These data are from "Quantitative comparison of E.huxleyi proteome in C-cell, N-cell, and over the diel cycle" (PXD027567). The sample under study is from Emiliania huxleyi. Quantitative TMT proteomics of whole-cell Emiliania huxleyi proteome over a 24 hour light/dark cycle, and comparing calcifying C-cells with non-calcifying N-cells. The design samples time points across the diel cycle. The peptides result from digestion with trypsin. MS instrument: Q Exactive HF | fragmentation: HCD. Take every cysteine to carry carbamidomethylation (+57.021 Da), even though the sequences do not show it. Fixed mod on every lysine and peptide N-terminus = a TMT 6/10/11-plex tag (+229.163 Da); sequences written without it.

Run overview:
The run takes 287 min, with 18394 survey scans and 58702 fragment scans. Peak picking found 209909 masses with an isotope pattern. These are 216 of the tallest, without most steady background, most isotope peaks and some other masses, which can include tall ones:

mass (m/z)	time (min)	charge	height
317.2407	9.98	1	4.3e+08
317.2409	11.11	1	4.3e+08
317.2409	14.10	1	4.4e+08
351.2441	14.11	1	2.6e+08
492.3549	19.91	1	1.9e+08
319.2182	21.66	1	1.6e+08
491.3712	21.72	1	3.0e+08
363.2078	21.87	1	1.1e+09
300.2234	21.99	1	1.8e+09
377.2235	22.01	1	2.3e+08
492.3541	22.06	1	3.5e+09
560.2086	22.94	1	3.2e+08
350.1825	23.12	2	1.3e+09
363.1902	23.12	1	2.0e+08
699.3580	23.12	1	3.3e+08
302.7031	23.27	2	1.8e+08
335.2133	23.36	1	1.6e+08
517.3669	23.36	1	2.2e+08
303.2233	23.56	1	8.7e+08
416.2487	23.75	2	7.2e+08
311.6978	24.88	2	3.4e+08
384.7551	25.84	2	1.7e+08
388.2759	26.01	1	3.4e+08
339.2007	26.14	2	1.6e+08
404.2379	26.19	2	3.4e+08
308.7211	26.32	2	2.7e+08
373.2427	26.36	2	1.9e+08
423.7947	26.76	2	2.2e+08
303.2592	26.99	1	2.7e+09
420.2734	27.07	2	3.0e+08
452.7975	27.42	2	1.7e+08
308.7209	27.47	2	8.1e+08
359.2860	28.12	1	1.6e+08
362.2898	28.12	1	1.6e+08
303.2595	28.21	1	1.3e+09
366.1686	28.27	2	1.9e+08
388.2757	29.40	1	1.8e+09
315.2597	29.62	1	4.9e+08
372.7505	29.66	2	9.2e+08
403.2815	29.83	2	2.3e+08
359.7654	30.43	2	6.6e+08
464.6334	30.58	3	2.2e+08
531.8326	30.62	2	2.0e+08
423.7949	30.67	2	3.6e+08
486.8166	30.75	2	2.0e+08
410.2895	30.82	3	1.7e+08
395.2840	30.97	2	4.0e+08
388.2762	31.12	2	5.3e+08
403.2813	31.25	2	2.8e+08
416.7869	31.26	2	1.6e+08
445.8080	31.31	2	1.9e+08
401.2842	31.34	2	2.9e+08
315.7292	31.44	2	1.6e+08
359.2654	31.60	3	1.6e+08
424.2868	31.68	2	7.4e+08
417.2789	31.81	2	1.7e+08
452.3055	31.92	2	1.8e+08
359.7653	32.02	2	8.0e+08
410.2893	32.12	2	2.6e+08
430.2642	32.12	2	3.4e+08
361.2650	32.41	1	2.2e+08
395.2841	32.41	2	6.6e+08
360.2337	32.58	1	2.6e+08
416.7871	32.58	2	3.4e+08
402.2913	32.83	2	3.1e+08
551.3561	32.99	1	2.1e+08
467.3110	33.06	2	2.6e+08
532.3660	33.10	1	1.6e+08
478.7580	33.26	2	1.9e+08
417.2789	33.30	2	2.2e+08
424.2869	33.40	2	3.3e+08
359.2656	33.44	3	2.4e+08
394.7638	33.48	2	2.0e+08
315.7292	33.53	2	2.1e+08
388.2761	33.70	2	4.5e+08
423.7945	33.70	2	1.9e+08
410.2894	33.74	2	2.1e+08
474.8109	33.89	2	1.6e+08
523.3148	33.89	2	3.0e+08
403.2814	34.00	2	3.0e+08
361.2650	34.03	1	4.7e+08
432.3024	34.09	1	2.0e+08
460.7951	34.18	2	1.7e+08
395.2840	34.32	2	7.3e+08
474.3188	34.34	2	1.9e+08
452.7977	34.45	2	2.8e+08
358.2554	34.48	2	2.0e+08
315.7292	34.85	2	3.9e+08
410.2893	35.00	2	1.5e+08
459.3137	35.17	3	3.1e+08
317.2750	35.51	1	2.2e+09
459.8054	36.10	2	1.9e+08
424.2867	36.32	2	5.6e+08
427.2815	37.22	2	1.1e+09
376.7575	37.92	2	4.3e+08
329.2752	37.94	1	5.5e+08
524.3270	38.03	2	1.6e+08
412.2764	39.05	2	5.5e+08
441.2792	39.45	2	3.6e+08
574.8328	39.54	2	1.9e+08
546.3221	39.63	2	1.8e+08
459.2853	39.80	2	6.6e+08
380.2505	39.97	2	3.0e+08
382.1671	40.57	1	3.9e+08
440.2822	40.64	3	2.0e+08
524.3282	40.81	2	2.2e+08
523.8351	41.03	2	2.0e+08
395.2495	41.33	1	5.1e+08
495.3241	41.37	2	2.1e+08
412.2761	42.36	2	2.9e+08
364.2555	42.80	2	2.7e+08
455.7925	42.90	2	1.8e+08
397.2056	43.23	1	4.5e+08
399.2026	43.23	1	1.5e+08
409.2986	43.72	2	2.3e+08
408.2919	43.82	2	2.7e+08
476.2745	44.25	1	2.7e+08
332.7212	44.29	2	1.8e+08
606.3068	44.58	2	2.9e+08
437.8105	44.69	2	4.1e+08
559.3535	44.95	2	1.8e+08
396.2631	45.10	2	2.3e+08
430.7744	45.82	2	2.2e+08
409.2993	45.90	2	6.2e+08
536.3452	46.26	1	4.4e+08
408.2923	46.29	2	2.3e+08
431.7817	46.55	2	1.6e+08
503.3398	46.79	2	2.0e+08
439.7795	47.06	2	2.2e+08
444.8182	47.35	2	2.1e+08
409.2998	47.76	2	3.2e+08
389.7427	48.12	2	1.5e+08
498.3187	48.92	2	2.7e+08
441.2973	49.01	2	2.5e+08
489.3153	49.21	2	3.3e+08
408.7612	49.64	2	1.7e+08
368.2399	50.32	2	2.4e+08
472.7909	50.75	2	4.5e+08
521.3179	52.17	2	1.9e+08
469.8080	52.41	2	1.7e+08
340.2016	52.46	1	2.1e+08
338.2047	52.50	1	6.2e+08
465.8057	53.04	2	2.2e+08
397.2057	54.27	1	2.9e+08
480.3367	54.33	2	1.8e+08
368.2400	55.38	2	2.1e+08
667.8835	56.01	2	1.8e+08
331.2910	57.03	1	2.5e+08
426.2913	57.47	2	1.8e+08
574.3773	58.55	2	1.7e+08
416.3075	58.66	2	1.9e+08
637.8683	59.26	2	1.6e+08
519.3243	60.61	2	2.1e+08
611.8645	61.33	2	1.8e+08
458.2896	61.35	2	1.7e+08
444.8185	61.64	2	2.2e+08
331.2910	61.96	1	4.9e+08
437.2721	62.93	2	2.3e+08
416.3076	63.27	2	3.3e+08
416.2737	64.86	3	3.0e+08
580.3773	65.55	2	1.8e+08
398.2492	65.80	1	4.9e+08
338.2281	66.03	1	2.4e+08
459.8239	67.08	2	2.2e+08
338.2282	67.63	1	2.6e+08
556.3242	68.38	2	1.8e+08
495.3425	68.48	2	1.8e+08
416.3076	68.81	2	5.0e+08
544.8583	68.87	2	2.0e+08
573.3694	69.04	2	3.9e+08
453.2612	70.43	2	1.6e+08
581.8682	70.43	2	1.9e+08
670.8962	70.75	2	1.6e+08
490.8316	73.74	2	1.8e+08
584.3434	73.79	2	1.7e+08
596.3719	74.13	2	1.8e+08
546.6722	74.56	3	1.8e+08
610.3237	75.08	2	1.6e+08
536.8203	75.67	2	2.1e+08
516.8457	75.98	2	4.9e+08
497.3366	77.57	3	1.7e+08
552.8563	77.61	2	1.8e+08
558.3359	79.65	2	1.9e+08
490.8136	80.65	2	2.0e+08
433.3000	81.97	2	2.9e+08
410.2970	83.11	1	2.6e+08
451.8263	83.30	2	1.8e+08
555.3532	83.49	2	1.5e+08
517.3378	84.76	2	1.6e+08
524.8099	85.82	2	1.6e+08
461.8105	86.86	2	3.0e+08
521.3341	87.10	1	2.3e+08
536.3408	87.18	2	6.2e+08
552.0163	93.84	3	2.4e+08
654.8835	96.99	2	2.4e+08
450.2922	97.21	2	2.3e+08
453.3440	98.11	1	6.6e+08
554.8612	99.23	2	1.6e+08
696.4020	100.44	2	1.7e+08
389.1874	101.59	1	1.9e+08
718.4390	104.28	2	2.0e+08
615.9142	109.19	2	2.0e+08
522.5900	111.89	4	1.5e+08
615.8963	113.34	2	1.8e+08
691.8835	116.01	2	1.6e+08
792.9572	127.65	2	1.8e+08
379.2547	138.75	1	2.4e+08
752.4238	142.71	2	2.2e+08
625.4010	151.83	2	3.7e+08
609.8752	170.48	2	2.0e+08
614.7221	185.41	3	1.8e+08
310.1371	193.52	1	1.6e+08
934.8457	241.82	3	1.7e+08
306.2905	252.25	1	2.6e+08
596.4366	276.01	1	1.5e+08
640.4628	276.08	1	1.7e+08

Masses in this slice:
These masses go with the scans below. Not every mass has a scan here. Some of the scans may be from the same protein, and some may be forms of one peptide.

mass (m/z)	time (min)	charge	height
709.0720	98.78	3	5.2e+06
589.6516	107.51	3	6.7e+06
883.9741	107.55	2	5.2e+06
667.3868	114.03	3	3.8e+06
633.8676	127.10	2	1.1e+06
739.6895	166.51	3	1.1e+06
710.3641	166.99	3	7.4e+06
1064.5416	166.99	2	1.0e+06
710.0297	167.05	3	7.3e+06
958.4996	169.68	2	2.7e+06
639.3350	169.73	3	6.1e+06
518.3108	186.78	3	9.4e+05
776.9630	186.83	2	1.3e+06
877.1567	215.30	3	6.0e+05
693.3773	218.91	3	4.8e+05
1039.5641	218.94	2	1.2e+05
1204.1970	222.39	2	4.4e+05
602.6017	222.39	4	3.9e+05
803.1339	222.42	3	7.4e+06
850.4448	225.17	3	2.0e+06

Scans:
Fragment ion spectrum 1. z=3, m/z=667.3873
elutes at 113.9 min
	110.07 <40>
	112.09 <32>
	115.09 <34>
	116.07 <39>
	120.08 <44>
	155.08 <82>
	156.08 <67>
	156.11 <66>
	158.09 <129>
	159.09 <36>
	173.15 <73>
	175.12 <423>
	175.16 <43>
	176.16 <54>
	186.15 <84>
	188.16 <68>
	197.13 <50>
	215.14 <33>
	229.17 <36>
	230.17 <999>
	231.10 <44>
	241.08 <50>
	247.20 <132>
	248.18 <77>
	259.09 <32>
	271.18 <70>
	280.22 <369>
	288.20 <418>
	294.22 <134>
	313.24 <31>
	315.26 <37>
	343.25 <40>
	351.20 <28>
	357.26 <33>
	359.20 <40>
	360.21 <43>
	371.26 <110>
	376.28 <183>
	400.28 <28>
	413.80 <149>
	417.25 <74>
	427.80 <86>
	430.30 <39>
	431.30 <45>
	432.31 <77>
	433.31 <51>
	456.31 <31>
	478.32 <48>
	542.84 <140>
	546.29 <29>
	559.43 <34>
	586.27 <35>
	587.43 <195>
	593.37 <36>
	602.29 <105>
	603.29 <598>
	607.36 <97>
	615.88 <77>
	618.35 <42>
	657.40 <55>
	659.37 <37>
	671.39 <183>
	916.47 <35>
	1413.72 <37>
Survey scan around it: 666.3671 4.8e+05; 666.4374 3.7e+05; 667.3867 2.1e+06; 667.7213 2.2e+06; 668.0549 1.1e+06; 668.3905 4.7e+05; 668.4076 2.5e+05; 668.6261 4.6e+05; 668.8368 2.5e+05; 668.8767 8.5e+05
Best candidate: KPGLTEEQIEEIR
Certainty: 0.99
Not ruled out: none in contention
Fragment matches: 230.17 -> intact tag, 175.12 -> y1, 288.20 -> y2, 587.43 -> b1, 671.39 -> b8²⁺, 542.84 -> b6²⁺, 294.22 -> b1²⁺, 158.09 -> y1-NH3, 371.26 -> b3²⁺, 607.36 -> b7²⁺, 427.80 -> b4²⁺, 417.25 -> y3, 271.18 -> y2-NH3, 478.32 -> b5²⁺, 659.37 -> y5, 1413.72 -> y12, 916.47 -> y7, 559.43 -> a1, 112.09 -> imm(R-NH3), 546.29 -> y4

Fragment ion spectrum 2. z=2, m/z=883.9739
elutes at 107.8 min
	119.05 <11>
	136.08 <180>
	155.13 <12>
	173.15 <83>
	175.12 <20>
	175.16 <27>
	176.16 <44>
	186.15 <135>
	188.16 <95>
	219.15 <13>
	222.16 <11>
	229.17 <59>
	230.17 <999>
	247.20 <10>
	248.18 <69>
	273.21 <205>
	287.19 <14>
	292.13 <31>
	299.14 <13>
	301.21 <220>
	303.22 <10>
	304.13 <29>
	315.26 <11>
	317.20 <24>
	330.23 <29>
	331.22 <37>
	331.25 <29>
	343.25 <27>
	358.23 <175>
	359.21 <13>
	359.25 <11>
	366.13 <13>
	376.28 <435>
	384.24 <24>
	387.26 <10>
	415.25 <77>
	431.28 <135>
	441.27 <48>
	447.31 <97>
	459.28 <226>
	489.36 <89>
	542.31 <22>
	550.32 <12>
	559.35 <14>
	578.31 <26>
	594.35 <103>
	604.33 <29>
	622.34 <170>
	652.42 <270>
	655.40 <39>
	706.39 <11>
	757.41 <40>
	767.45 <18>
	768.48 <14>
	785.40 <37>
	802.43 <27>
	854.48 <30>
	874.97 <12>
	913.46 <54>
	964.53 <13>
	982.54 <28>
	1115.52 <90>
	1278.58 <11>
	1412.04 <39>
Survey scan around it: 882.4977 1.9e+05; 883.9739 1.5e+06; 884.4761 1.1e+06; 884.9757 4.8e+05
Best candidate: AGTYYQSDYIK
Certainty: 0.99
Not ruled out: none in contention
Fragment matches: 230.17 -> intact tag, 376.28 -> y1, 652.42 -> y3, 459.28 -> b3, 301.21 -> b1, 273.21 -> a1, 136.08 -> imm(Y), 358.23 -> b2, 622.34 -> b4, 431.28 -> a3, 594.35 -> a4, 1115.52 -> b8, 489.36 -> y2, 913.46 -> b6, 441.27 -> b3-H2O, 757.41 -> a5, 785.40 -> b5, 292.13 -> YQ internal, 854.48 -> y5, 330.23 -> a2, 604.33 -> b4-H2O, 982.54 -> y6, 767.45 -> y4, 964.53 -> y6-H2O, 366.13 -> SDY internal, 874.97 -> precursor-H2O²⁺, 359.25 -> y1-NH3, 1278.58 -> b9

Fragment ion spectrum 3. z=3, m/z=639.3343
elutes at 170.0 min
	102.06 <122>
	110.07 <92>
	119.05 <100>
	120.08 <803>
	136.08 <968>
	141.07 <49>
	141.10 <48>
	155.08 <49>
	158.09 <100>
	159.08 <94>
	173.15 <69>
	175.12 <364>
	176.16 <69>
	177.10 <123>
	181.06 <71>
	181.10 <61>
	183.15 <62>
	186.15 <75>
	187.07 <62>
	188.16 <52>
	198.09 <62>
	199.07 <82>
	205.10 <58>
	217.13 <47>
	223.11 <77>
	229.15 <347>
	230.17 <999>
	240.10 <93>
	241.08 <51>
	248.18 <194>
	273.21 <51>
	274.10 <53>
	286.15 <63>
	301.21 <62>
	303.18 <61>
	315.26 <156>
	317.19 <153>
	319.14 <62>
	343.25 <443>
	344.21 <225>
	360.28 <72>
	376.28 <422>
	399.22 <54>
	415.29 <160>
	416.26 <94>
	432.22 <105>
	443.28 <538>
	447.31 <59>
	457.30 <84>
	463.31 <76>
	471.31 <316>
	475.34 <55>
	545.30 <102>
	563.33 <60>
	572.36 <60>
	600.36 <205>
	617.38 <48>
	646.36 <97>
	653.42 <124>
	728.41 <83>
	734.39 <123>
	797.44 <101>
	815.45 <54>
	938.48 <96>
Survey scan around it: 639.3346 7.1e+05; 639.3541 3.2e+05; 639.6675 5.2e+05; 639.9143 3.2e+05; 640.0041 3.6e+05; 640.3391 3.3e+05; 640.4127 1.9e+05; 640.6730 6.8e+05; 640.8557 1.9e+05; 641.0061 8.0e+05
Best candidate: LQEQSYGFGNFIQR
Certainty: 0.99
Not ruled out: none in contention
Fragment matches: 230.17 -> intact tag, 136.08 -> imm(Y), 120.08 -> imm(F), 343.25 -> b1, 175.12 -> y1, 471.31 -> b2, 600.36 -> b3, 315.26 -> a1, 734.39 -> y6, 177.10 -> GF-CO internal, 102.06 -> imm(E), 797.44 -> b5-H2O, 158.09 -> y1-NH3, 938.48 -> y8, 416.26 -> y3, 728.41 -> b4, 286.15 -> y2-NH3, 319.14 -> FGN internal, 303.18 -> y2, 572.36 -> a3, 563.33 -> y4, 205.10 -> GF internal, 815.45 -> b5

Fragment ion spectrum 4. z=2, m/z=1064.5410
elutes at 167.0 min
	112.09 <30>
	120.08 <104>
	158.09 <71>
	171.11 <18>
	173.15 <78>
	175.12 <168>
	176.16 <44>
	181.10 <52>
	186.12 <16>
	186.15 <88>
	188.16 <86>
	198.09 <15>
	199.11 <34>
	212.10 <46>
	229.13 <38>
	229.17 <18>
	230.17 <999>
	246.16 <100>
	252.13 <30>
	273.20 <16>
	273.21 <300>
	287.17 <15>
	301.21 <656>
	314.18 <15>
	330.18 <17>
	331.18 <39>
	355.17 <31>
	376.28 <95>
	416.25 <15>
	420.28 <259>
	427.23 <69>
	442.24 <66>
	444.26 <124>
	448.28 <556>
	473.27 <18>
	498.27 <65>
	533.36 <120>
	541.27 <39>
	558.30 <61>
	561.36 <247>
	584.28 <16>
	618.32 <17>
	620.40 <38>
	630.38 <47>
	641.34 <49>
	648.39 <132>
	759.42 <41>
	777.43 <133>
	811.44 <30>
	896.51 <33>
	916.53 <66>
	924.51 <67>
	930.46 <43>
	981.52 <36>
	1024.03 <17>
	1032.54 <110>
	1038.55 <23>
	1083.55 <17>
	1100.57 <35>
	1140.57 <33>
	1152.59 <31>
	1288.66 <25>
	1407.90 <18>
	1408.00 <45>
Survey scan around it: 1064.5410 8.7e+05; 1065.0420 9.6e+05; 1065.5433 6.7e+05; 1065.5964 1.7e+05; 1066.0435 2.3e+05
Best candidate: AFLSEFGGNTAVM(+15.99)NPTAR
Certainty: 0.99
Not ruled out: none in contention
Fragment matches: 230.17 -> intact tag, 301.21 -> b1, 448.28 -> b2, 273.21 -> a1, 420.28 -> a2, 561.36 -> b3, 175.12 -> y1, 777.43 -> b5, 648.39 -> b4, 444.26 -> y4, 533.36 -> a3, 1032.54 -> precursor-CH4SO²⁺, 120.08 -> imm(F), 246.16 -> y2, 158.09 -> y1-NH3, 427.23 -> y4-NH3, 924.51 -> b6, 558.30 -> y5, 181.10 -> PT-H2O internal, 641.34 -> y6-CH4SO, 630.38 -> b4-H2O, 212.10 -> NP internal, 759.42 -> b5-H2O, 541.27 -> y5-NH3, 229.13 -> y2-NH3, 620.40 -> a4, 981.52 -> b7, 199.11 -> PT internal, 896.51 -> a6, 1140.57 -> y12-CH4SO, 1152.59 -> b9, 811.44 -> y8-CH4SO, 112.09 -> imm(R-NH3), 1038.55 -> b8, 171.11 -> AV internal, 1083.55 -> y11-CH4SO, 330.18 -> y3-NH3

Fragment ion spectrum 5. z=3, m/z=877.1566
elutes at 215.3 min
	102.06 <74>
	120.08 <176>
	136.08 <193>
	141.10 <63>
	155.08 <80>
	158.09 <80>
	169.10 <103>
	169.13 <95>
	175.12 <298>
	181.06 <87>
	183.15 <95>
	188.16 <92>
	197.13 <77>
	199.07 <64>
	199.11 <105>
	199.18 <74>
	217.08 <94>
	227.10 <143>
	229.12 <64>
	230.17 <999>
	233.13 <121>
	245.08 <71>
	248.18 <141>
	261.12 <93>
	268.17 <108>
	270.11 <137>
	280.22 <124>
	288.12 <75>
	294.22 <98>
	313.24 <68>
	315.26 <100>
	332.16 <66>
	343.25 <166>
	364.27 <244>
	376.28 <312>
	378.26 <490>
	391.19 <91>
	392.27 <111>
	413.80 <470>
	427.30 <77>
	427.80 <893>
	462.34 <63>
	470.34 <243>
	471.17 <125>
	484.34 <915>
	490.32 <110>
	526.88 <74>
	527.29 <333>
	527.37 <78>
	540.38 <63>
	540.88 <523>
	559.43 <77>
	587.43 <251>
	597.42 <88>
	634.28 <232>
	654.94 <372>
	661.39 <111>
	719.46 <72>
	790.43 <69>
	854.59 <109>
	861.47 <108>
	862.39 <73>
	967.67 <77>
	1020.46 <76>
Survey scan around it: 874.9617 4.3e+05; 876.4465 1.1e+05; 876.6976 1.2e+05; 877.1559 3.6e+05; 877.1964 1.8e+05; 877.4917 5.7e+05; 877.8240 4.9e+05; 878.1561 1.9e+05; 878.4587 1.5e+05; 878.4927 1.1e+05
Best candidate: KPAVLLLDEATSALDNESER
Certainty: 0.99
Not ruled out: none in contention
Fragment matches: 230.17 -> intact tag, 484.34 -> b5²⁺, 427.80 -> b4²⁺, 540.88 -> b6²⁺, 378.26 -> b3²⁺, 654.94 -> b8²⁺, 175.12 -> y1, 587.43 -> b1, 634.28 -> y5, 854.59 -> b4, 268.17 -> PAV internal, 169.10 -> PA internal, 294.22 -> b1²⁺, 217.08 -> ES internal, 391.19 -> y3, 597.42 -> b7²⁺, 158.09 -> y1-NH3, 559.43 -> a1, 967.67 -> b5, 1020.46 -> y9, 102.06 -> imm(E), 862.39 -> y7, 719.46 -> b9²⁺, 245.08 -> DE internal, 199.07 -> ES-H2O internal, 229.12 -> LD internal, 141.10 -> PA-CO internal

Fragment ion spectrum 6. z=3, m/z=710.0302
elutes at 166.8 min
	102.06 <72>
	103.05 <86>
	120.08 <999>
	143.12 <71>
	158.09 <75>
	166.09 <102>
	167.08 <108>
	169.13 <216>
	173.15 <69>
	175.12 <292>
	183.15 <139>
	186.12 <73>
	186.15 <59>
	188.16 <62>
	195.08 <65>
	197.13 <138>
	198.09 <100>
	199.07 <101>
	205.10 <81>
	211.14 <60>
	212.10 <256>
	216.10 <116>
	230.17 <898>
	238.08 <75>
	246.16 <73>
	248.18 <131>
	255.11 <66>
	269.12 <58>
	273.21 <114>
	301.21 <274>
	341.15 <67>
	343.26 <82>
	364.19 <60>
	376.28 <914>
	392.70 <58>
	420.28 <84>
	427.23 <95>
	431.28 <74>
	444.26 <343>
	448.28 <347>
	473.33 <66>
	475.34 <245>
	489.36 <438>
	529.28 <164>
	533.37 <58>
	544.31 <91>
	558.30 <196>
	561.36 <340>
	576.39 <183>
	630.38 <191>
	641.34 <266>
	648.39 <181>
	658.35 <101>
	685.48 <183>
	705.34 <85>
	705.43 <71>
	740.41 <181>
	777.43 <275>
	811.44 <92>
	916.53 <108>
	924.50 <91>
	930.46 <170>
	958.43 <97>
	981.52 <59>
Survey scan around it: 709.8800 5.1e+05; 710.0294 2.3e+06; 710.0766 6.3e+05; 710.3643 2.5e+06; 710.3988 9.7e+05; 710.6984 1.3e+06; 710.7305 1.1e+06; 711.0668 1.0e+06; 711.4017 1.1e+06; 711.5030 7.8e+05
The same neutral mass as scan 4, at another charge and at about the same time. The peaks in common include scan 4's b4, b5, b6, b7, y1, y2, y4 and y5.
Best candidate: AFLSEFGGNTAVM(+15.99)NPTAR
Certainty: 0.99
Not ruled out: none in contention
Fragment matches: 120.08 -> imm(F), 230.17 -> intact tag, 448.28 -> b2, 444.26 -> y4, 561.36 -> b3, 175.12 -> y1, 777.43 -> b5, 301.21 -> b1, 641.34 -> y6-CH4SO, 558.30 -> y5, 630.38 -> b4-H2O, 740.41 -> y7-CH4SO, 648.39 -> b4, 273.21 -> a1, 427.23 -> y4-NH3, 811.44 -> y8-CH4SO, 924.50 -> b6, 705.34 -> y6, 420.28 -> a2, 158.09 -> y1-NH3, 246.16 -> y2, 102.06 -> imm(E), 981.52 -> b7, 533.37 -> a3

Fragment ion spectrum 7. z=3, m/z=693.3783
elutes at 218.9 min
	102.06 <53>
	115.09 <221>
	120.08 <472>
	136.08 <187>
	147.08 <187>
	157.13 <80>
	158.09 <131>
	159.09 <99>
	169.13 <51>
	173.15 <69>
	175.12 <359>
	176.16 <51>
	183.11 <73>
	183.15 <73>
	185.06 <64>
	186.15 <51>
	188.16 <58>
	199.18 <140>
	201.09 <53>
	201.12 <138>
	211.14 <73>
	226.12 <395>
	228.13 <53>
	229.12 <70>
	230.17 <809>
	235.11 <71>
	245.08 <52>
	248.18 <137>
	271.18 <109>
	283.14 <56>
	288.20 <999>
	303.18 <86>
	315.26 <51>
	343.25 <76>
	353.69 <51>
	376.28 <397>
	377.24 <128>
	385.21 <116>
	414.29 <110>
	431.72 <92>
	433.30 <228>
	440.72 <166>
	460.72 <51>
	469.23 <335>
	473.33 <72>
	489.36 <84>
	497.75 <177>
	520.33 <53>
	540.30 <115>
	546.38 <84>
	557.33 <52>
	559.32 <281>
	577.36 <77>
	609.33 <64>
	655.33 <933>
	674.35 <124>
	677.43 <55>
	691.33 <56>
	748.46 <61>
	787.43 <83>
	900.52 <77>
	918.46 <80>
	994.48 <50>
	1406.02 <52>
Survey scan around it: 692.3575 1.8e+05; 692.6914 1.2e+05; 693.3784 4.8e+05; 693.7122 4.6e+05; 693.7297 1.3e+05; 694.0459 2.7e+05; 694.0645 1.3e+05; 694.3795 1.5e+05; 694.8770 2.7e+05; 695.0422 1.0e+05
Best candidate: FYDPQGGAILLDGVDLR
Certainty: 0.99
Not ruled out: none in contention
Fragment matches: 288.20 -> y2, 655.33 -> b3, 230.17 -> intact tag, 120.08 -> imm(F), 226.12 -> PQ internal, 175.12 -> y1, 559.32 -> y5, 136.08 -> imm(Y), 201.12 -> LD-CO internal, 158.09 -> y1-NH3, 377.24 -> b1, 674.35 -> y6, 385.21 -> LDGV internal, 540.30 -> b2, 271.18 -> y2-NH3, 787.43 -> y7, 900.52 -> y8, 229.12 -> LD internal, 283.14 -> PQG internal, 994.48 -> b7

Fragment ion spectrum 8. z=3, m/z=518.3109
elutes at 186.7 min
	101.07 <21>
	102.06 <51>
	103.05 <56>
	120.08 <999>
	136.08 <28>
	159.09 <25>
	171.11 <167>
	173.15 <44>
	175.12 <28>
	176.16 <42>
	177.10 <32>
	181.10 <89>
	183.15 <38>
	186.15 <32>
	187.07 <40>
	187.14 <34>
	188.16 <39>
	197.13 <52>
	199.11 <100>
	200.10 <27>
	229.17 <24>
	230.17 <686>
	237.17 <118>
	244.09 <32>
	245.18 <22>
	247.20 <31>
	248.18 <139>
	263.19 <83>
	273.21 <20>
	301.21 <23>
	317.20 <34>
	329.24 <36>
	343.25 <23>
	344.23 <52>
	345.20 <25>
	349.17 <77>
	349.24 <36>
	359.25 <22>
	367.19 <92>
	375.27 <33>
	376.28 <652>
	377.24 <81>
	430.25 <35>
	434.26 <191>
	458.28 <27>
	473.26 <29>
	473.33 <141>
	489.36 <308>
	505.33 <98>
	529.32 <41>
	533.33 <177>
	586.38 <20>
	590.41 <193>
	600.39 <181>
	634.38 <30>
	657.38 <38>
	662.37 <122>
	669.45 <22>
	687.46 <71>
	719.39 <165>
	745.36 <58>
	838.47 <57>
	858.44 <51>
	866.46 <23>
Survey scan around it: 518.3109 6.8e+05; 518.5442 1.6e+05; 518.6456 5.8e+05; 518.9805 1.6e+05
Best candidate: FGVEGFPTIK
Certainty: 0.99
Not ruled out: none in contention
Fragment matches: 120.08 -> imm(F), 230.17 -> intact tag, 376.28 -> y1, 489.36 -> y2, 590.41 -> y3, 434.26 -> b2, 533.33 -> b3, 171.11 -> PT-CO internal, 719.39 -> b5, 662.37 -> b4, 199.11 -> PT internal, 505.33 -> a3, 181.10 -> PT-H2O internal, 377.24 -> b1, 687.46 -> y4, 838.47 -> a6, 344.23 -> y4²⁺, 102.06 -> imm(E), 187.07 -> EG internal, 349.24 -> a1, 634.38 -> a4, 866.46 -> b6, 669.45 -> y4-H2O, 359.25 -> y1-NH3, 245.18 -> y2²⁺

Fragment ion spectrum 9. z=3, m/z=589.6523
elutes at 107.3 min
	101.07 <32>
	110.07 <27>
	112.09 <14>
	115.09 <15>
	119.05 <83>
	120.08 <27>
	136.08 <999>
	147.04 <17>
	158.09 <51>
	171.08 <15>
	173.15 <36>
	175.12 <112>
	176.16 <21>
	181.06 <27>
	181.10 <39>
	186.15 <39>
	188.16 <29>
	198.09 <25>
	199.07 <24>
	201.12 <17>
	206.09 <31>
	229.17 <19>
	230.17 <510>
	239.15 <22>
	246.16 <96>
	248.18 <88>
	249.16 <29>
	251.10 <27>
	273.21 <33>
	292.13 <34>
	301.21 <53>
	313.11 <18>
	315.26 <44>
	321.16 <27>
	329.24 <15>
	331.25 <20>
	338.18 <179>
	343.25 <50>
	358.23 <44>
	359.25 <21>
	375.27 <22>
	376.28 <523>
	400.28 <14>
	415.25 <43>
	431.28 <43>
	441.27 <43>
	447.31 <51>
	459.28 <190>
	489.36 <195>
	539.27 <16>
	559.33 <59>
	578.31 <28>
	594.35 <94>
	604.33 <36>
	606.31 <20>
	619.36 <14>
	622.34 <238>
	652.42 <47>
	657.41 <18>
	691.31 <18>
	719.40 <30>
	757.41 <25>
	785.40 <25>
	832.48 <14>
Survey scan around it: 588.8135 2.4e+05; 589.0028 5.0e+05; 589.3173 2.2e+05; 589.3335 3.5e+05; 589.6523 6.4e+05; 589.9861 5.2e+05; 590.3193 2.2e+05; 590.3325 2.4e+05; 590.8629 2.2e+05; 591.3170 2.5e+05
Same neutral mass as scan 2, in a different charge state. Shared peaks include that scan's b1, b2, b3, b4, b5, y1, y2 and y3.
Best candidate: AGTYYQSDYIK
Certainty: 0.99
Not ruled out: none in contention
Fragment matches: 136.08 -> imm(Y), 376.28 -> y1, 230.17 -> intact tag, 622.34 -> b4, 489.36 -> y2, 459.28 -> b3, 594.35 -> a4, 301.21 -> b1, 652.42 -> y3, 358.23 -> b2, 431.28 -> a3, 441.27 -> b3-H2O, 604.33 -> b4-H2O, 292.13 -> YQ internal, 273.21 -> a1, 101.07 -> imm(Q), 785.40 -> b5, 757.41 -> a5, 359.25 -> y1-NH3

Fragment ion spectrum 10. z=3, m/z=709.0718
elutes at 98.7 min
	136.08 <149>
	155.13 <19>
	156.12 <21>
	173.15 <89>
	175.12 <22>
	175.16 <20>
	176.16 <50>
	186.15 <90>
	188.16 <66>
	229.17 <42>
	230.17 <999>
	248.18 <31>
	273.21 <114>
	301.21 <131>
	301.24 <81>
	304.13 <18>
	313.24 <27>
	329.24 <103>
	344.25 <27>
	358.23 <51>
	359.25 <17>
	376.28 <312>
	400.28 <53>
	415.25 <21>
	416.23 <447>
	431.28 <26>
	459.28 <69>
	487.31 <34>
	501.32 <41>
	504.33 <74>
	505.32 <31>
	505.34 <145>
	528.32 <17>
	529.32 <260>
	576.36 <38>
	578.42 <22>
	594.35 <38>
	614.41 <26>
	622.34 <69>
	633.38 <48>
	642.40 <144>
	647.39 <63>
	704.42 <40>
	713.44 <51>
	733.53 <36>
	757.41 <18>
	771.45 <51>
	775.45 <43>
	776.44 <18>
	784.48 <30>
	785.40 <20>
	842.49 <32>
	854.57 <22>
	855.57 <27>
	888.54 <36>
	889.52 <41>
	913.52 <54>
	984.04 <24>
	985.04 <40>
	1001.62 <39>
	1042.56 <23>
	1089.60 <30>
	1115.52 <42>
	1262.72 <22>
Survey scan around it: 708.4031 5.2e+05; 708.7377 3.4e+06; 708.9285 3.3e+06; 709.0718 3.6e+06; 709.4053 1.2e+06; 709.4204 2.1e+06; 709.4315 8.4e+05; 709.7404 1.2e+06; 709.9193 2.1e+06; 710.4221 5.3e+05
Best candidate: AGTYYQSDYIKK with an M+1 precursor
Certainty: 0.99
Not ruled out: none in contention
Fragment matches: 230.17 -> intact tag, 376.28 -> y1, 136.08 -> imm(Y), 505.34 -> y4²⁺, 301.21 -> b1, 273.21 -> a1, 622.34 -> b4, 459.28 -> b3, 358.23 -> b2, 1115.52 -> b8, 594.35 -> a4, 733.53 -> y2, 431.28 -> a3, 785.40 -> b5, 757.41 -> a5, 359.25 -> y1-NH3

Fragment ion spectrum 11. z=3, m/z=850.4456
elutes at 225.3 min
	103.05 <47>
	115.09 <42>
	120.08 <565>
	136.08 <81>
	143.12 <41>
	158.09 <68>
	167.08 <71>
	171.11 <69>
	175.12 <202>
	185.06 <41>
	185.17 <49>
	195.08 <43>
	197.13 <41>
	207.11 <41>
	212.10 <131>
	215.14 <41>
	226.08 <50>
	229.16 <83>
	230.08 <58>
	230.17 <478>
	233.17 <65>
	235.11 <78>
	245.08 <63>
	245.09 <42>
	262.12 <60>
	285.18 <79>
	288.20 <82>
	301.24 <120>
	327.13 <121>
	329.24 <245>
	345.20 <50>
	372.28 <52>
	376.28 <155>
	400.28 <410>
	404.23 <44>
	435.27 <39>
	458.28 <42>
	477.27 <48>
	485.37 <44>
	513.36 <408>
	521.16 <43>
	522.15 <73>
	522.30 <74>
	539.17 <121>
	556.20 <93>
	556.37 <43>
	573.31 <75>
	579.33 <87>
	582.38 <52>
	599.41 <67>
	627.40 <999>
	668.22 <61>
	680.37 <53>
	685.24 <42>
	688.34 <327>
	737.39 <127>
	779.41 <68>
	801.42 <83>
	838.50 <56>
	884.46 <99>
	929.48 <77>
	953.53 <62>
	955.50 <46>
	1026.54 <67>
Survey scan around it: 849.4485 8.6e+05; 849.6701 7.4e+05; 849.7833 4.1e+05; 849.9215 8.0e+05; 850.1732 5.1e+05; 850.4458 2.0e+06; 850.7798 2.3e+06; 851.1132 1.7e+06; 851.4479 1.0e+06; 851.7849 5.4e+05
Best candidate: no peptide assigned

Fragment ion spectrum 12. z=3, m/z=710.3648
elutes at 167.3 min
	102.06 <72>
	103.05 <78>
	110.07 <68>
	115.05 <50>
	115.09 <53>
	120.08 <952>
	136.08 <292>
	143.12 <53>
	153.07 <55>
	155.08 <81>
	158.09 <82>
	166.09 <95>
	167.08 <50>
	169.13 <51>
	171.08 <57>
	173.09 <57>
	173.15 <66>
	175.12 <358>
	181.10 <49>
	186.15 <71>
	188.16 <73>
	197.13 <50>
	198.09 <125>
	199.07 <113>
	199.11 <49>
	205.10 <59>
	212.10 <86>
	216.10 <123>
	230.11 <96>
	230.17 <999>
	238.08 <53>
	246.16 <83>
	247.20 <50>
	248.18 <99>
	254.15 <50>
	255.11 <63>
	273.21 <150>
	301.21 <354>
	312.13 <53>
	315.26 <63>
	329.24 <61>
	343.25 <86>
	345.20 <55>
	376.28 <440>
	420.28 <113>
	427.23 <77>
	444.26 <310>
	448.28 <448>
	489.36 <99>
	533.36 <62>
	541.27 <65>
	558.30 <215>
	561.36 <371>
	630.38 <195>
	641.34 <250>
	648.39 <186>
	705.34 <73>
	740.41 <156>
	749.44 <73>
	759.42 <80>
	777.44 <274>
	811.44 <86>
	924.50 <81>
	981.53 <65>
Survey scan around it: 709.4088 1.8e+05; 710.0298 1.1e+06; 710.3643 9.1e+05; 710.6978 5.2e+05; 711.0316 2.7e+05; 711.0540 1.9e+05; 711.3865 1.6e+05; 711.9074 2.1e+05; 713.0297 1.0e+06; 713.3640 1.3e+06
Best candidate: AFLSEFGGNTAVM(+15.99)NPTAR with an M+1 precursor
Certainty: 0.99
Not ruled out: none in contention
Fragment matches: 230.17 -> intact tag, 120.08 -> imm(F), 448.28 -> b2, 561.36 -> b3, 175.12 -> y1, 301.21 -> b1, 444.26 -> y4, 777.44 -> b5, 641.34 -> y6-CH4SO, 558.30 -> y5, 630.38 -> b4-H2O, 648.39 -> b4, 740.41 -> y7-CH4SO, 273.21 -> a1, 198.09 -> NT-H2O internal, 216.10 -> NT internal, 420.28 -> a2, 811.44 -> y8-CH4SO, 212.10 -> NP internal, 246.16 -> y2, 158.09 -> y1-NH3, 924.50 -> b6, 155.08 -> TA-H2O internal, 759.42 -> b5-H2O, 427.23 -> y4-NH3, 749.44 -> a5, 705.34 -> y6, 102.06 -> imm(E), 541.27 -> y5-NH3, 981.53 -> b7, 533.36 -> a3, 205.10 -> FG internal, 173.09 -> TA internal, 115.05 -> GG internal, 181.10 -> PT-H2O internal, 199.11 -> PT internal

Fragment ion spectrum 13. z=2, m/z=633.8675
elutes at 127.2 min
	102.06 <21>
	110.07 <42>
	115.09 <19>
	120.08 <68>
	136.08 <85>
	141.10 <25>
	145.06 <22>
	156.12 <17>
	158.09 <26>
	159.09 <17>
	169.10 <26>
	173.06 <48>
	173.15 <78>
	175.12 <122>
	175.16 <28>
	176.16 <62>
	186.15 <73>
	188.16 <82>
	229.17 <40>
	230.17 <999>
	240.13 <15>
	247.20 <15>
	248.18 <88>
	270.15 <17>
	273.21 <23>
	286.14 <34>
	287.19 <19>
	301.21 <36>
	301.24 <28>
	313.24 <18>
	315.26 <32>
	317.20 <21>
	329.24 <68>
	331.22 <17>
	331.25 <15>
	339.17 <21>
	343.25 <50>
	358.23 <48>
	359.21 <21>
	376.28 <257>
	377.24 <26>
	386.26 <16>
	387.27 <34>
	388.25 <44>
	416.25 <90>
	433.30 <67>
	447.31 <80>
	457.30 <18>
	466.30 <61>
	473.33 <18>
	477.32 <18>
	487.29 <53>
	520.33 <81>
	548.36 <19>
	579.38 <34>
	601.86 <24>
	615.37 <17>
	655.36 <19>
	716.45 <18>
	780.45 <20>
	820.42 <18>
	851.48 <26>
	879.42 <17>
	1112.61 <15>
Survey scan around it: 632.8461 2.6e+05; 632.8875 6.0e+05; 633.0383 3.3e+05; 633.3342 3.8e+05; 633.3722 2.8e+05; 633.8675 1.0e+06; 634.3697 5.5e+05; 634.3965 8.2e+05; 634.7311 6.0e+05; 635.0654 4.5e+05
Best candidate: WAFGEAK
Certainty: 0.85
Not ruled out: none in contention
Fragment matches: 230.17 -> intact tag, 376.28 -> y1, 416.25 -> b1, 447.31 -> y2, 120.08 -> imm(F), 487.29 -> b2, 388.25 -> a1, 851.48 -> y6, 102.06 -> imm(E), 780.45 -> y5, 820.42 -> b5, 159.09 -> imm(W), 615.37 -> y4-H2O

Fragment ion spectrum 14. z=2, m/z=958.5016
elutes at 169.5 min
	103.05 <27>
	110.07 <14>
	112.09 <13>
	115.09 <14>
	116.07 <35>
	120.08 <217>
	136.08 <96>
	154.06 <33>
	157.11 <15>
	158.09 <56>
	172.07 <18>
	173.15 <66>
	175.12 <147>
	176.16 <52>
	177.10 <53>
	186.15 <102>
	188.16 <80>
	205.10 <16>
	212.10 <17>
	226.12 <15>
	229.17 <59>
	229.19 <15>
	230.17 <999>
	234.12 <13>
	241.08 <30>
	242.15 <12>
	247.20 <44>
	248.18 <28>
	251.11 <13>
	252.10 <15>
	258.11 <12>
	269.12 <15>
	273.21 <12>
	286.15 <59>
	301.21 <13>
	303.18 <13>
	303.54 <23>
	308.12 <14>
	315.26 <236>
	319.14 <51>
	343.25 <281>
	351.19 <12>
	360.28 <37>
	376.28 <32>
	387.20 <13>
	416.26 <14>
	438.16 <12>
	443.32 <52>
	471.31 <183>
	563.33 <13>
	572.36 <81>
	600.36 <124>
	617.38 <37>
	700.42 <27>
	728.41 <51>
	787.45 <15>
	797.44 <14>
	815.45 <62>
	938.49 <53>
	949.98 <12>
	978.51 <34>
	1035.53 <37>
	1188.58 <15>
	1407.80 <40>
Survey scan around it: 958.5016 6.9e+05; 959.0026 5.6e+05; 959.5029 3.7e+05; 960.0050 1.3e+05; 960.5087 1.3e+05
The same neutral mass as scan 3, in a different charge state and at about the same time. Shared peaks include scan 3's b3, b4, b5, y1, y2, y3, y4 and y8.
Best candidate: LQEQSYGFGNFIQR
Certainty: 0.99
Not ruled out: none in contention
Fragment matches: 230.17 -> intact tag, 343.25 -> b1, 315.26 -> a1, 120.08 -> imm(F), 471.31 -> b2, 175.12 -> y1, 600.36 -> b3, 136.08 -> imm(Y), 572.36 -> a3, 815.45 -> b5, 286.15 -> y2-NH3, 158.09 -> y1-NH3, 177.10 -> GF-CO internal, 938.49 -> y8, 443.32 -> a2, 728.41 -> b4, 319.14 -> FGN internal, 1035.53 -> b7, 978.51 -> b6, 700.42 -> a4, 172.07 -> GN internal, 205.10 -> GF internal, 1188.58 -> y10, 787.45 -> a5, 157.11 -> y1-H2O, 416.26 -> y3, 797.44 -> b5-H2O, 308.12 -> SYG internal, 563.33 -> y4, 112.09 -> imm(R-NH3), 303.18 -> y2, 242.15 -> IQ internal, 949.98 -> precursor-NH3²⁺, 258.11 -> QE internal

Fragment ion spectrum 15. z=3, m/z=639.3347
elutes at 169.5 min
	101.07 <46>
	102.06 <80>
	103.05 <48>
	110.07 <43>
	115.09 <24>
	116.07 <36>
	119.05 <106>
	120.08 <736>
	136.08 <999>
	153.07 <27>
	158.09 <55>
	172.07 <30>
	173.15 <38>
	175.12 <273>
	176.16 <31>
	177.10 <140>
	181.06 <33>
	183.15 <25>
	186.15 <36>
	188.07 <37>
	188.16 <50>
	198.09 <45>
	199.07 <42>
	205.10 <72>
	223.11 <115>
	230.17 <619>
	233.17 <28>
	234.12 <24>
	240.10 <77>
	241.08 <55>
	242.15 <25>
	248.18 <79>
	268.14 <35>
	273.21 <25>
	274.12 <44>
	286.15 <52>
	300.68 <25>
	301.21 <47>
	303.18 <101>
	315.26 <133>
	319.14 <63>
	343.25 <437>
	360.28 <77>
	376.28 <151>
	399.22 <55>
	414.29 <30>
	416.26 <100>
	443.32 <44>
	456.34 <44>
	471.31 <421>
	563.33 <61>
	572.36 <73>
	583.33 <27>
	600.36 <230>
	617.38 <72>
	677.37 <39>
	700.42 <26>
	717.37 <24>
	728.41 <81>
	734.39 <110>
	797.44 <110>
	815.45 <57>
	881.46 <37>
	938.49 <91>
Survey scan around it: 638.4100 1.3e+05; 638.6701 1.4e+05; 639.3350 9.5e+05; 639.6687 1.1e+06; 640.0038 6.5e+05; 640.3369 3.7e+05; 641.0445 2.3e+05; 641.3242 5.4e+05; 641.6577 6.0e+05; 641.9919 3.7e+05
Same precursor as scan 3. Recurring here: scan 3's b4, b5, y1, y2, y3, y4, y6 and y8.
Best candidate: LQEQSYGFGNFIQR
Certainty: 0.99
Not ruled out: none in contention
Fragment matches: 136.08 -> imm(Y), 120.08 -> imm(F), 230.17 -> intact tag, 343.25 -> b1, 471.31 -> b2, 175.12 -> y1, 600.36 -> b3, 177.10 -> GF-CO internal, 315.26 -> a1, 734.39 -> y6, 797.44 -> b5-H2O, 303.18 -> y2, 416.26 -> y3, 938.49 -> y8, 728.41 -> b4, 102.06 -> imm(E), 572.36 -> a3, 205.10 -> GF internal, 319.14 -> FGN internal, 563.33 -> y4, 815.45 -> b5, 158.09 -> y1-NH3, 286.15 -> y2-NH3, 101.07 -> imm(Q), 443.32 -> a2, 677.37 -> y5, 881.46 -> y7, 172.07 -> GN internal, 583.33 -> b3-NH3, 700.42 -> a4, 242.15 -> IQ internal, 717.37 -> y6-NH3

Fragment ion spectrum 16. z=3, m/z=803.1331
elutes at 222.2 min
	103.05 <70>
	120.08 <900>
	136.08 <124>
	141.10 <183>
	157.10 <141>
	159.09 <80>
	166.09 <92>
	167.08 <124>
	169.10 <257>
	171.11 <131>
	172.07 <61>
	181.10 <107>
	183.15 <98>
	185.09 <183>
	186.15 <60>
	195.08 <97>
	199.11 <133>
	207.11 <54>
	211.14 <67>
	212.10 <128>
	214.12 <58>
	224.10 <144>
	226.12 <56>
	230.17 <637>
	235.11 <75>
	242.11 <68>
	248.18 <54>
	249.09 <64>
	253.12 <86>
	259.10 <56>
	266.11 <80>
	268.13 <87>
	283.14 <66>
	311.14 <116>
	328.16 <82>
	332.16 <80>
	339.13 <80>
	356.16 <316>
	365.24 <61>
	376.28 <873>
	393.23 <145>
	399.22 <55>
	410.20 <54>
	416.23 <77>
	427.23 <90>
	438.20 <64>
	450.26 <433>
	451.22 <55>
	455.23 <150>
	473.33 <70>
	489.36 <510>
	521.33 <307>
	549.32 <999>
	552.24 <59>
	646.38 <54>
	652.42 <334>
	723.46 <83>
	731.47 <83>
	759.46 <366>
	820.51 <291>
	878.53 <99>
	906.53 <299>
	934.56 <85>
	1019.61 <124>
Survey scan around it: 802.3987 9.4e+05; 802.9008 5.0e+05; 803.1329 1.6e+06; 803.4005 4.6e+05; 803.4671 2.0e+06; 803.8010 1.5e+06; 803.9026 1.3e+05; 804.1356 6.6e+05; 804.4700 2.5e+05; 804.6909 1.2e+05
Best candidate: YGVPIFLPSGNVNPAYLK
Certainty: 0.99
Not ruled out: none in contention
Fragment matches: 549.32 -> b3, 120.08 -> imm(F), 376.28 -> y1, 230.17 -> intact tag, 489.36 -> y2, 450.26 -> b2, 759.46 -> b5, 652.42 -> y3, 356.16 -> PSGN internal, 521.33 -> a3, 906.53 -> b6, 820.51 -> y5, 169.10 -> PA internal, 141.10 -> PA-CO internal, 185.09 -> PS internal, 455.23 -> PSGNV internal, 393.23 -> b1, 224.10 -> PSG-H2O internal, 157.10 -> GV internal, 212.10 -> NP internal, 136.08 -> imm(Y), 167.08 -> PS-H2O internal, 1019.61 -> b7, 878.53 -> a6, 183.15 -> PI-CO internal, 934.56 -> y6, 731.47 -> a5, 723.46 -> y4, 328.16 -> NVN internal, 332.16 -> PAY internal, 235.11 -> AY internal, 242.11 -> PSG internal, 211.14 -> PI internal, 283.14 -> NPA internal, 172.07 -> GN internal, 365.24 -> a1, 214.12 -> NV internal, 259.10 -> SGN internal, 646.38 -> b4, 207.11 -> AY-CO internal

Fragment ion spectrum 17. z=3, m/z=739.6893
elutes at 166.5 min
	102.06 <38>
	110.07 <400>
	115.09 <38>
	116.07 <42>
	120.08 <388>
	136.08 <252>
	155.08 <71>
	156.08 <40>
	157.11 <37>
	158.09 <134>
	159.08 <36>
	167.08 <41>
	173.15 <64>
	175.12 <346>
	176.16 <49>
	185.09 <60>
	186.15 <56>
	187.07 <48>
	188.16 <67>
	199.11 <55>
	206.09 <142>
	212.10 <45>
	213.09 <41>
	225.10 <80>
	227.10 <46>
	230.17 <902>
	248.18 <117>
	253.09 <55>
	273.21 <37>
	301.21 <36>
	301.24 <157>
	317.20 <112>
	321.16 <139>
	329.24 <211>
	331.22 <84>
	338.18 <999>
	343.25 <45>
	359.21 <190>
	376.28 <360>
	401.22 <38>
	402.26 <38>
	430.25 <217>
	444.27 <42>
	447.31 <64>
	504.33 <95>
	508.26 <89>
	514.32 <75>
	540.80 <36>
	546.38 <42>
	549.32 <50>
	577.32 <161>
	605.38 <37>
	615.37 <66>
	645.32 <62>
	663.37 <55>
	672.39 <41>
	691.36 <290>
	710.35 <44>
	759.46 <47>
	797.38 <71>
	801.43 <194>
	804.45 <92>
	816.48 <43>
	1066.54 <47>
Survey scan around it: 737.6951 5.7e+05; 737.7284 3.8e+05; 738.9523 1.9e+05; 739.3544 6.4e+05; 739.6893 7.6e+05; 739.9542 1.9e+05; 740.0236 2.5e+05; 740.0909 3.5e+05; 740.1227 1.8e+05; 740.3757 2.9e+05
Best candidate: EAFNLFDTDHSGSIDYR with an M+1 precursor
Certainty: 0.99
Not ruled out: none in contention
Fragment matches: 338.18 -> y2, 230.17 -> intact tag, 110.07 -> imm(H), 120.08 -> imm(F), 175.12 -> y1, 691.36 -> b4, 136.08 -> imm(Y), 430.25 -> b2, 359.21 -> b1, 577.32 -> b3, 321.16 -> y2-NH3, 158.09 -> y1-NH3, 804.45 -> b5, 331.22 -> a1, 225.10 -> HS internal, 797.38 -> y7, 253.09 -> DH internal, 663.37 -> a4, 549.32 -> a3, 1066.54 -> b7, 710.35 -> y6, 102.06 -> imm(E), 402.26 -> a2, 157.11 -> y1-H2O

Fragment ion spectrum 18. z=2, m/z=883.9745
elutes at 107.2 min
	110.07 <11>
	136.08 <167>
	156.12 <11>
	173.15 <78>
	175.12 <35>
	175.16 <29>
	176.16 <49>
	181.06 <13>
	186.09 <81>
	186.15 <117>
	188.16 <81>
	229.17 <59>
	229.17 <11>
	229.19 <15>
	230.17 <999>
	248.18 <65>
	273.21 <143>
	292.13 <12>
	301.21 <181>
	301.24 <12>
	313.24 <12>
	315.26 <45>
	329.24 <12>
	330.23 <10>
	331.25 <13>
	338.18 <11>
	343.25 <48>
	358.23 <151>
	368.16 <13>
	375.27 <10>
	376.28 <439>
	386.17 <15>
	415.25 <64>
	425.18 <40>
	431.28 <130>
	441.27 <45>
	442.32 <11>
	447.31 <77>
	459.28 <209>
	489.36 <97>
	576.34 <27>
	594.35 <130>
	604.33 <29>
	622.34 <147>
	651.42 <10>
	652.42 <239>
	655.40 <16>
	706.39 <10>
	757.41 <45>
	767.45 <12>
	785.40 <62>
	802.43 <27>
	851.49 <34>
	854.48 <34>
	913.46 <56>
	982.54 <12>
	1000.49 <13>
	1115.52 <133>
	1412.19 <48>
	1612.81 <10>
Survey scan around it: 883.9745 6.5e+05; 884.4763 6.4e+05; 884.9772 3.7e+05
Same neutral mass as scan 9, in a different charge state and at about the same time. Shared peaks include scan 9's b1, b2, b3, b4, b5, y1, y2 and y3.
Best candidate: AGTYYQSDYIK
Certainty: 0.99
Not ruled out: none in contention
Fragment matches: 230.17 -> intact tag, 376.28 -> y1, 652.42 -> y3, 459.28 -> b3, 301.21 -> b1, 136.08 -> imm(Y), 358.23 -> b2, 622.34 -> b4, 273.21 -> a1, 1115.52 -> b8, 431.28 -> a3, 594.35 -> a4, 489.36 -> y2, 785.40 -> b5, 913.46 -> b6, 441.27 -> b3-H2O, 757.41 -> a5, 854.48 -> y5, 604.33 -> b4-H2O, 1000.49 -> b7, 982.54 -> y6, 767.45 -> y4, 292.13 -> YQ internal, 330.23 -> a2

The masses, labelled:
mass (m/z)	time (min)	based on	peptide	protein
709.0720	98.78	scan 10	AGTYYQSDYIKK with an M+1 precursor	Amino acid transporter transmembrane domain-containing protein (R1G0S3)
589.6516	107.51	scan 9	AGTYYQSDYIK	Amino acid transporter transmembrane domain-containing protein (R1G0S3)
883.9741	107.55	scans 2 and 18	AGTYYQSDYIK	Amino acid transporter transmembrane domain-containing protein (R1G0S3)
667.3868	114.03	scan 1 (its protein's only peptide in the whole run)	KPGLTEEQIEEIR	EF-hand domain-containing protein (R1CE35) (rests on one peptide)
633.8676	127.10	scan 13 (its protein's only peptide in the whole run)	WAFGEAK	Uncharacterized protein (R1DV44) (rests on one peptide)
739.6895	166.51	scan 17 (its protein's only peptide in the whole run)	EAFNLFDTDHSGSIDYR with an M+1 precursor	EF-hand domain-containing protein (R1CE35) (rests on one peptide)
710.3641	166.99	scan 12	AFLSEFGGNTAVM(+15.99)NPTAR with an M+1 precursor	Amino acid transporter transmembrane domain-containing protein (R1G0S3)
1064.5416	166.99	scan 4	AFLSEFGGNTAVM(+15.99)NPTAR	Amino acid transporter transmembrane domain-containing protein (R1G0S3)
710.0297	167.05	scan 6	AFLSEFGGNTAVM(+15.99)NPTAR	Amino acid transporter transmembrane domain-containing protein (R1G0S3)
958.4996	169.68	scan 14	LQEQSYGFGNFIQR	Amino acid transporter transmembrane domain-containing protein (R1G0S3)
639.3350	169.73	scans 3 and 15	LQEQSYGFGNFIQR	Amino acid transporter transmembrane domain-containing protein (R1G0S3)
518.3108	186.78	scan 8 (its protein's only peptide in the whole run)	FGVEGFPTIK	Thioredoxin domain-containing protein (R1BL81) (rests on one peptide)
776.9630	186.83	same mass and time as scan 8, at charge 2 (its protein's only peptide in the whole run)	FGVEGFPTIK	Thioredoxin domain-containing protein (R1BL81) (rests on one peptide)
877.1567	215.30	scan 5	KPAVLLLDEATSALDNESER	Putative ABC transporter (R1DHC6)
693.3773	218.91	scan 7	FYDPQGGAILLDGVDLR	Putative ABC transporter (R1DHC6)
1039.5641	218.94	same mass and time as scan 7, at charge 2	FYDPQGGAILLDGVDLR	Putative ABC transporter (R1DHC6)
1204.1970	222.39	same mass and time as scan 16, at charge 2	YGVPIFLPSGNVNPAYLK	Amino acid transporter transmembrane domain-containing protein (R1G0S3)
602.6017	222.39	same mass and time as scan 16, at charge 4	YGVPIFLPSGNVNPAYLK	Amino acid transporter transmembrane domain-containing protein (R1G0S3)
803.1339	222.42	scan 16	YGVPIFLPSGNVNPAYLK	Amino acid transporter transmembrane domain-containing protein (R1G0S3)
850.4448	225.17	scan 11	unknown	-

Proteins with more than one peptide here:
- Scans 1 and 17: 2 peptides of EF-hand domain-containing protein (EMIHUDRAFT_241934, R1CE35). These scans cover residues 11-40 of its 120 residues.
- Scans 2, 3, 4, 6, 9, 10, 12, 14, 15, 16 and 18: 5 peptides of Amino acid transporter transmembrane domain-containing protein (EMIHUDRAFT_460946, R1G0S3). These scans cover residues 65-82, 103-116, 126-143 and 170-181 of its 603 residues.
- Scans 5 and 7: 2 peptides of Putative ABC transporter (EMIHUDRAFT_110965, R1DHC6). These scans cover residues 514-530 and 620-639 of its 1359 residues.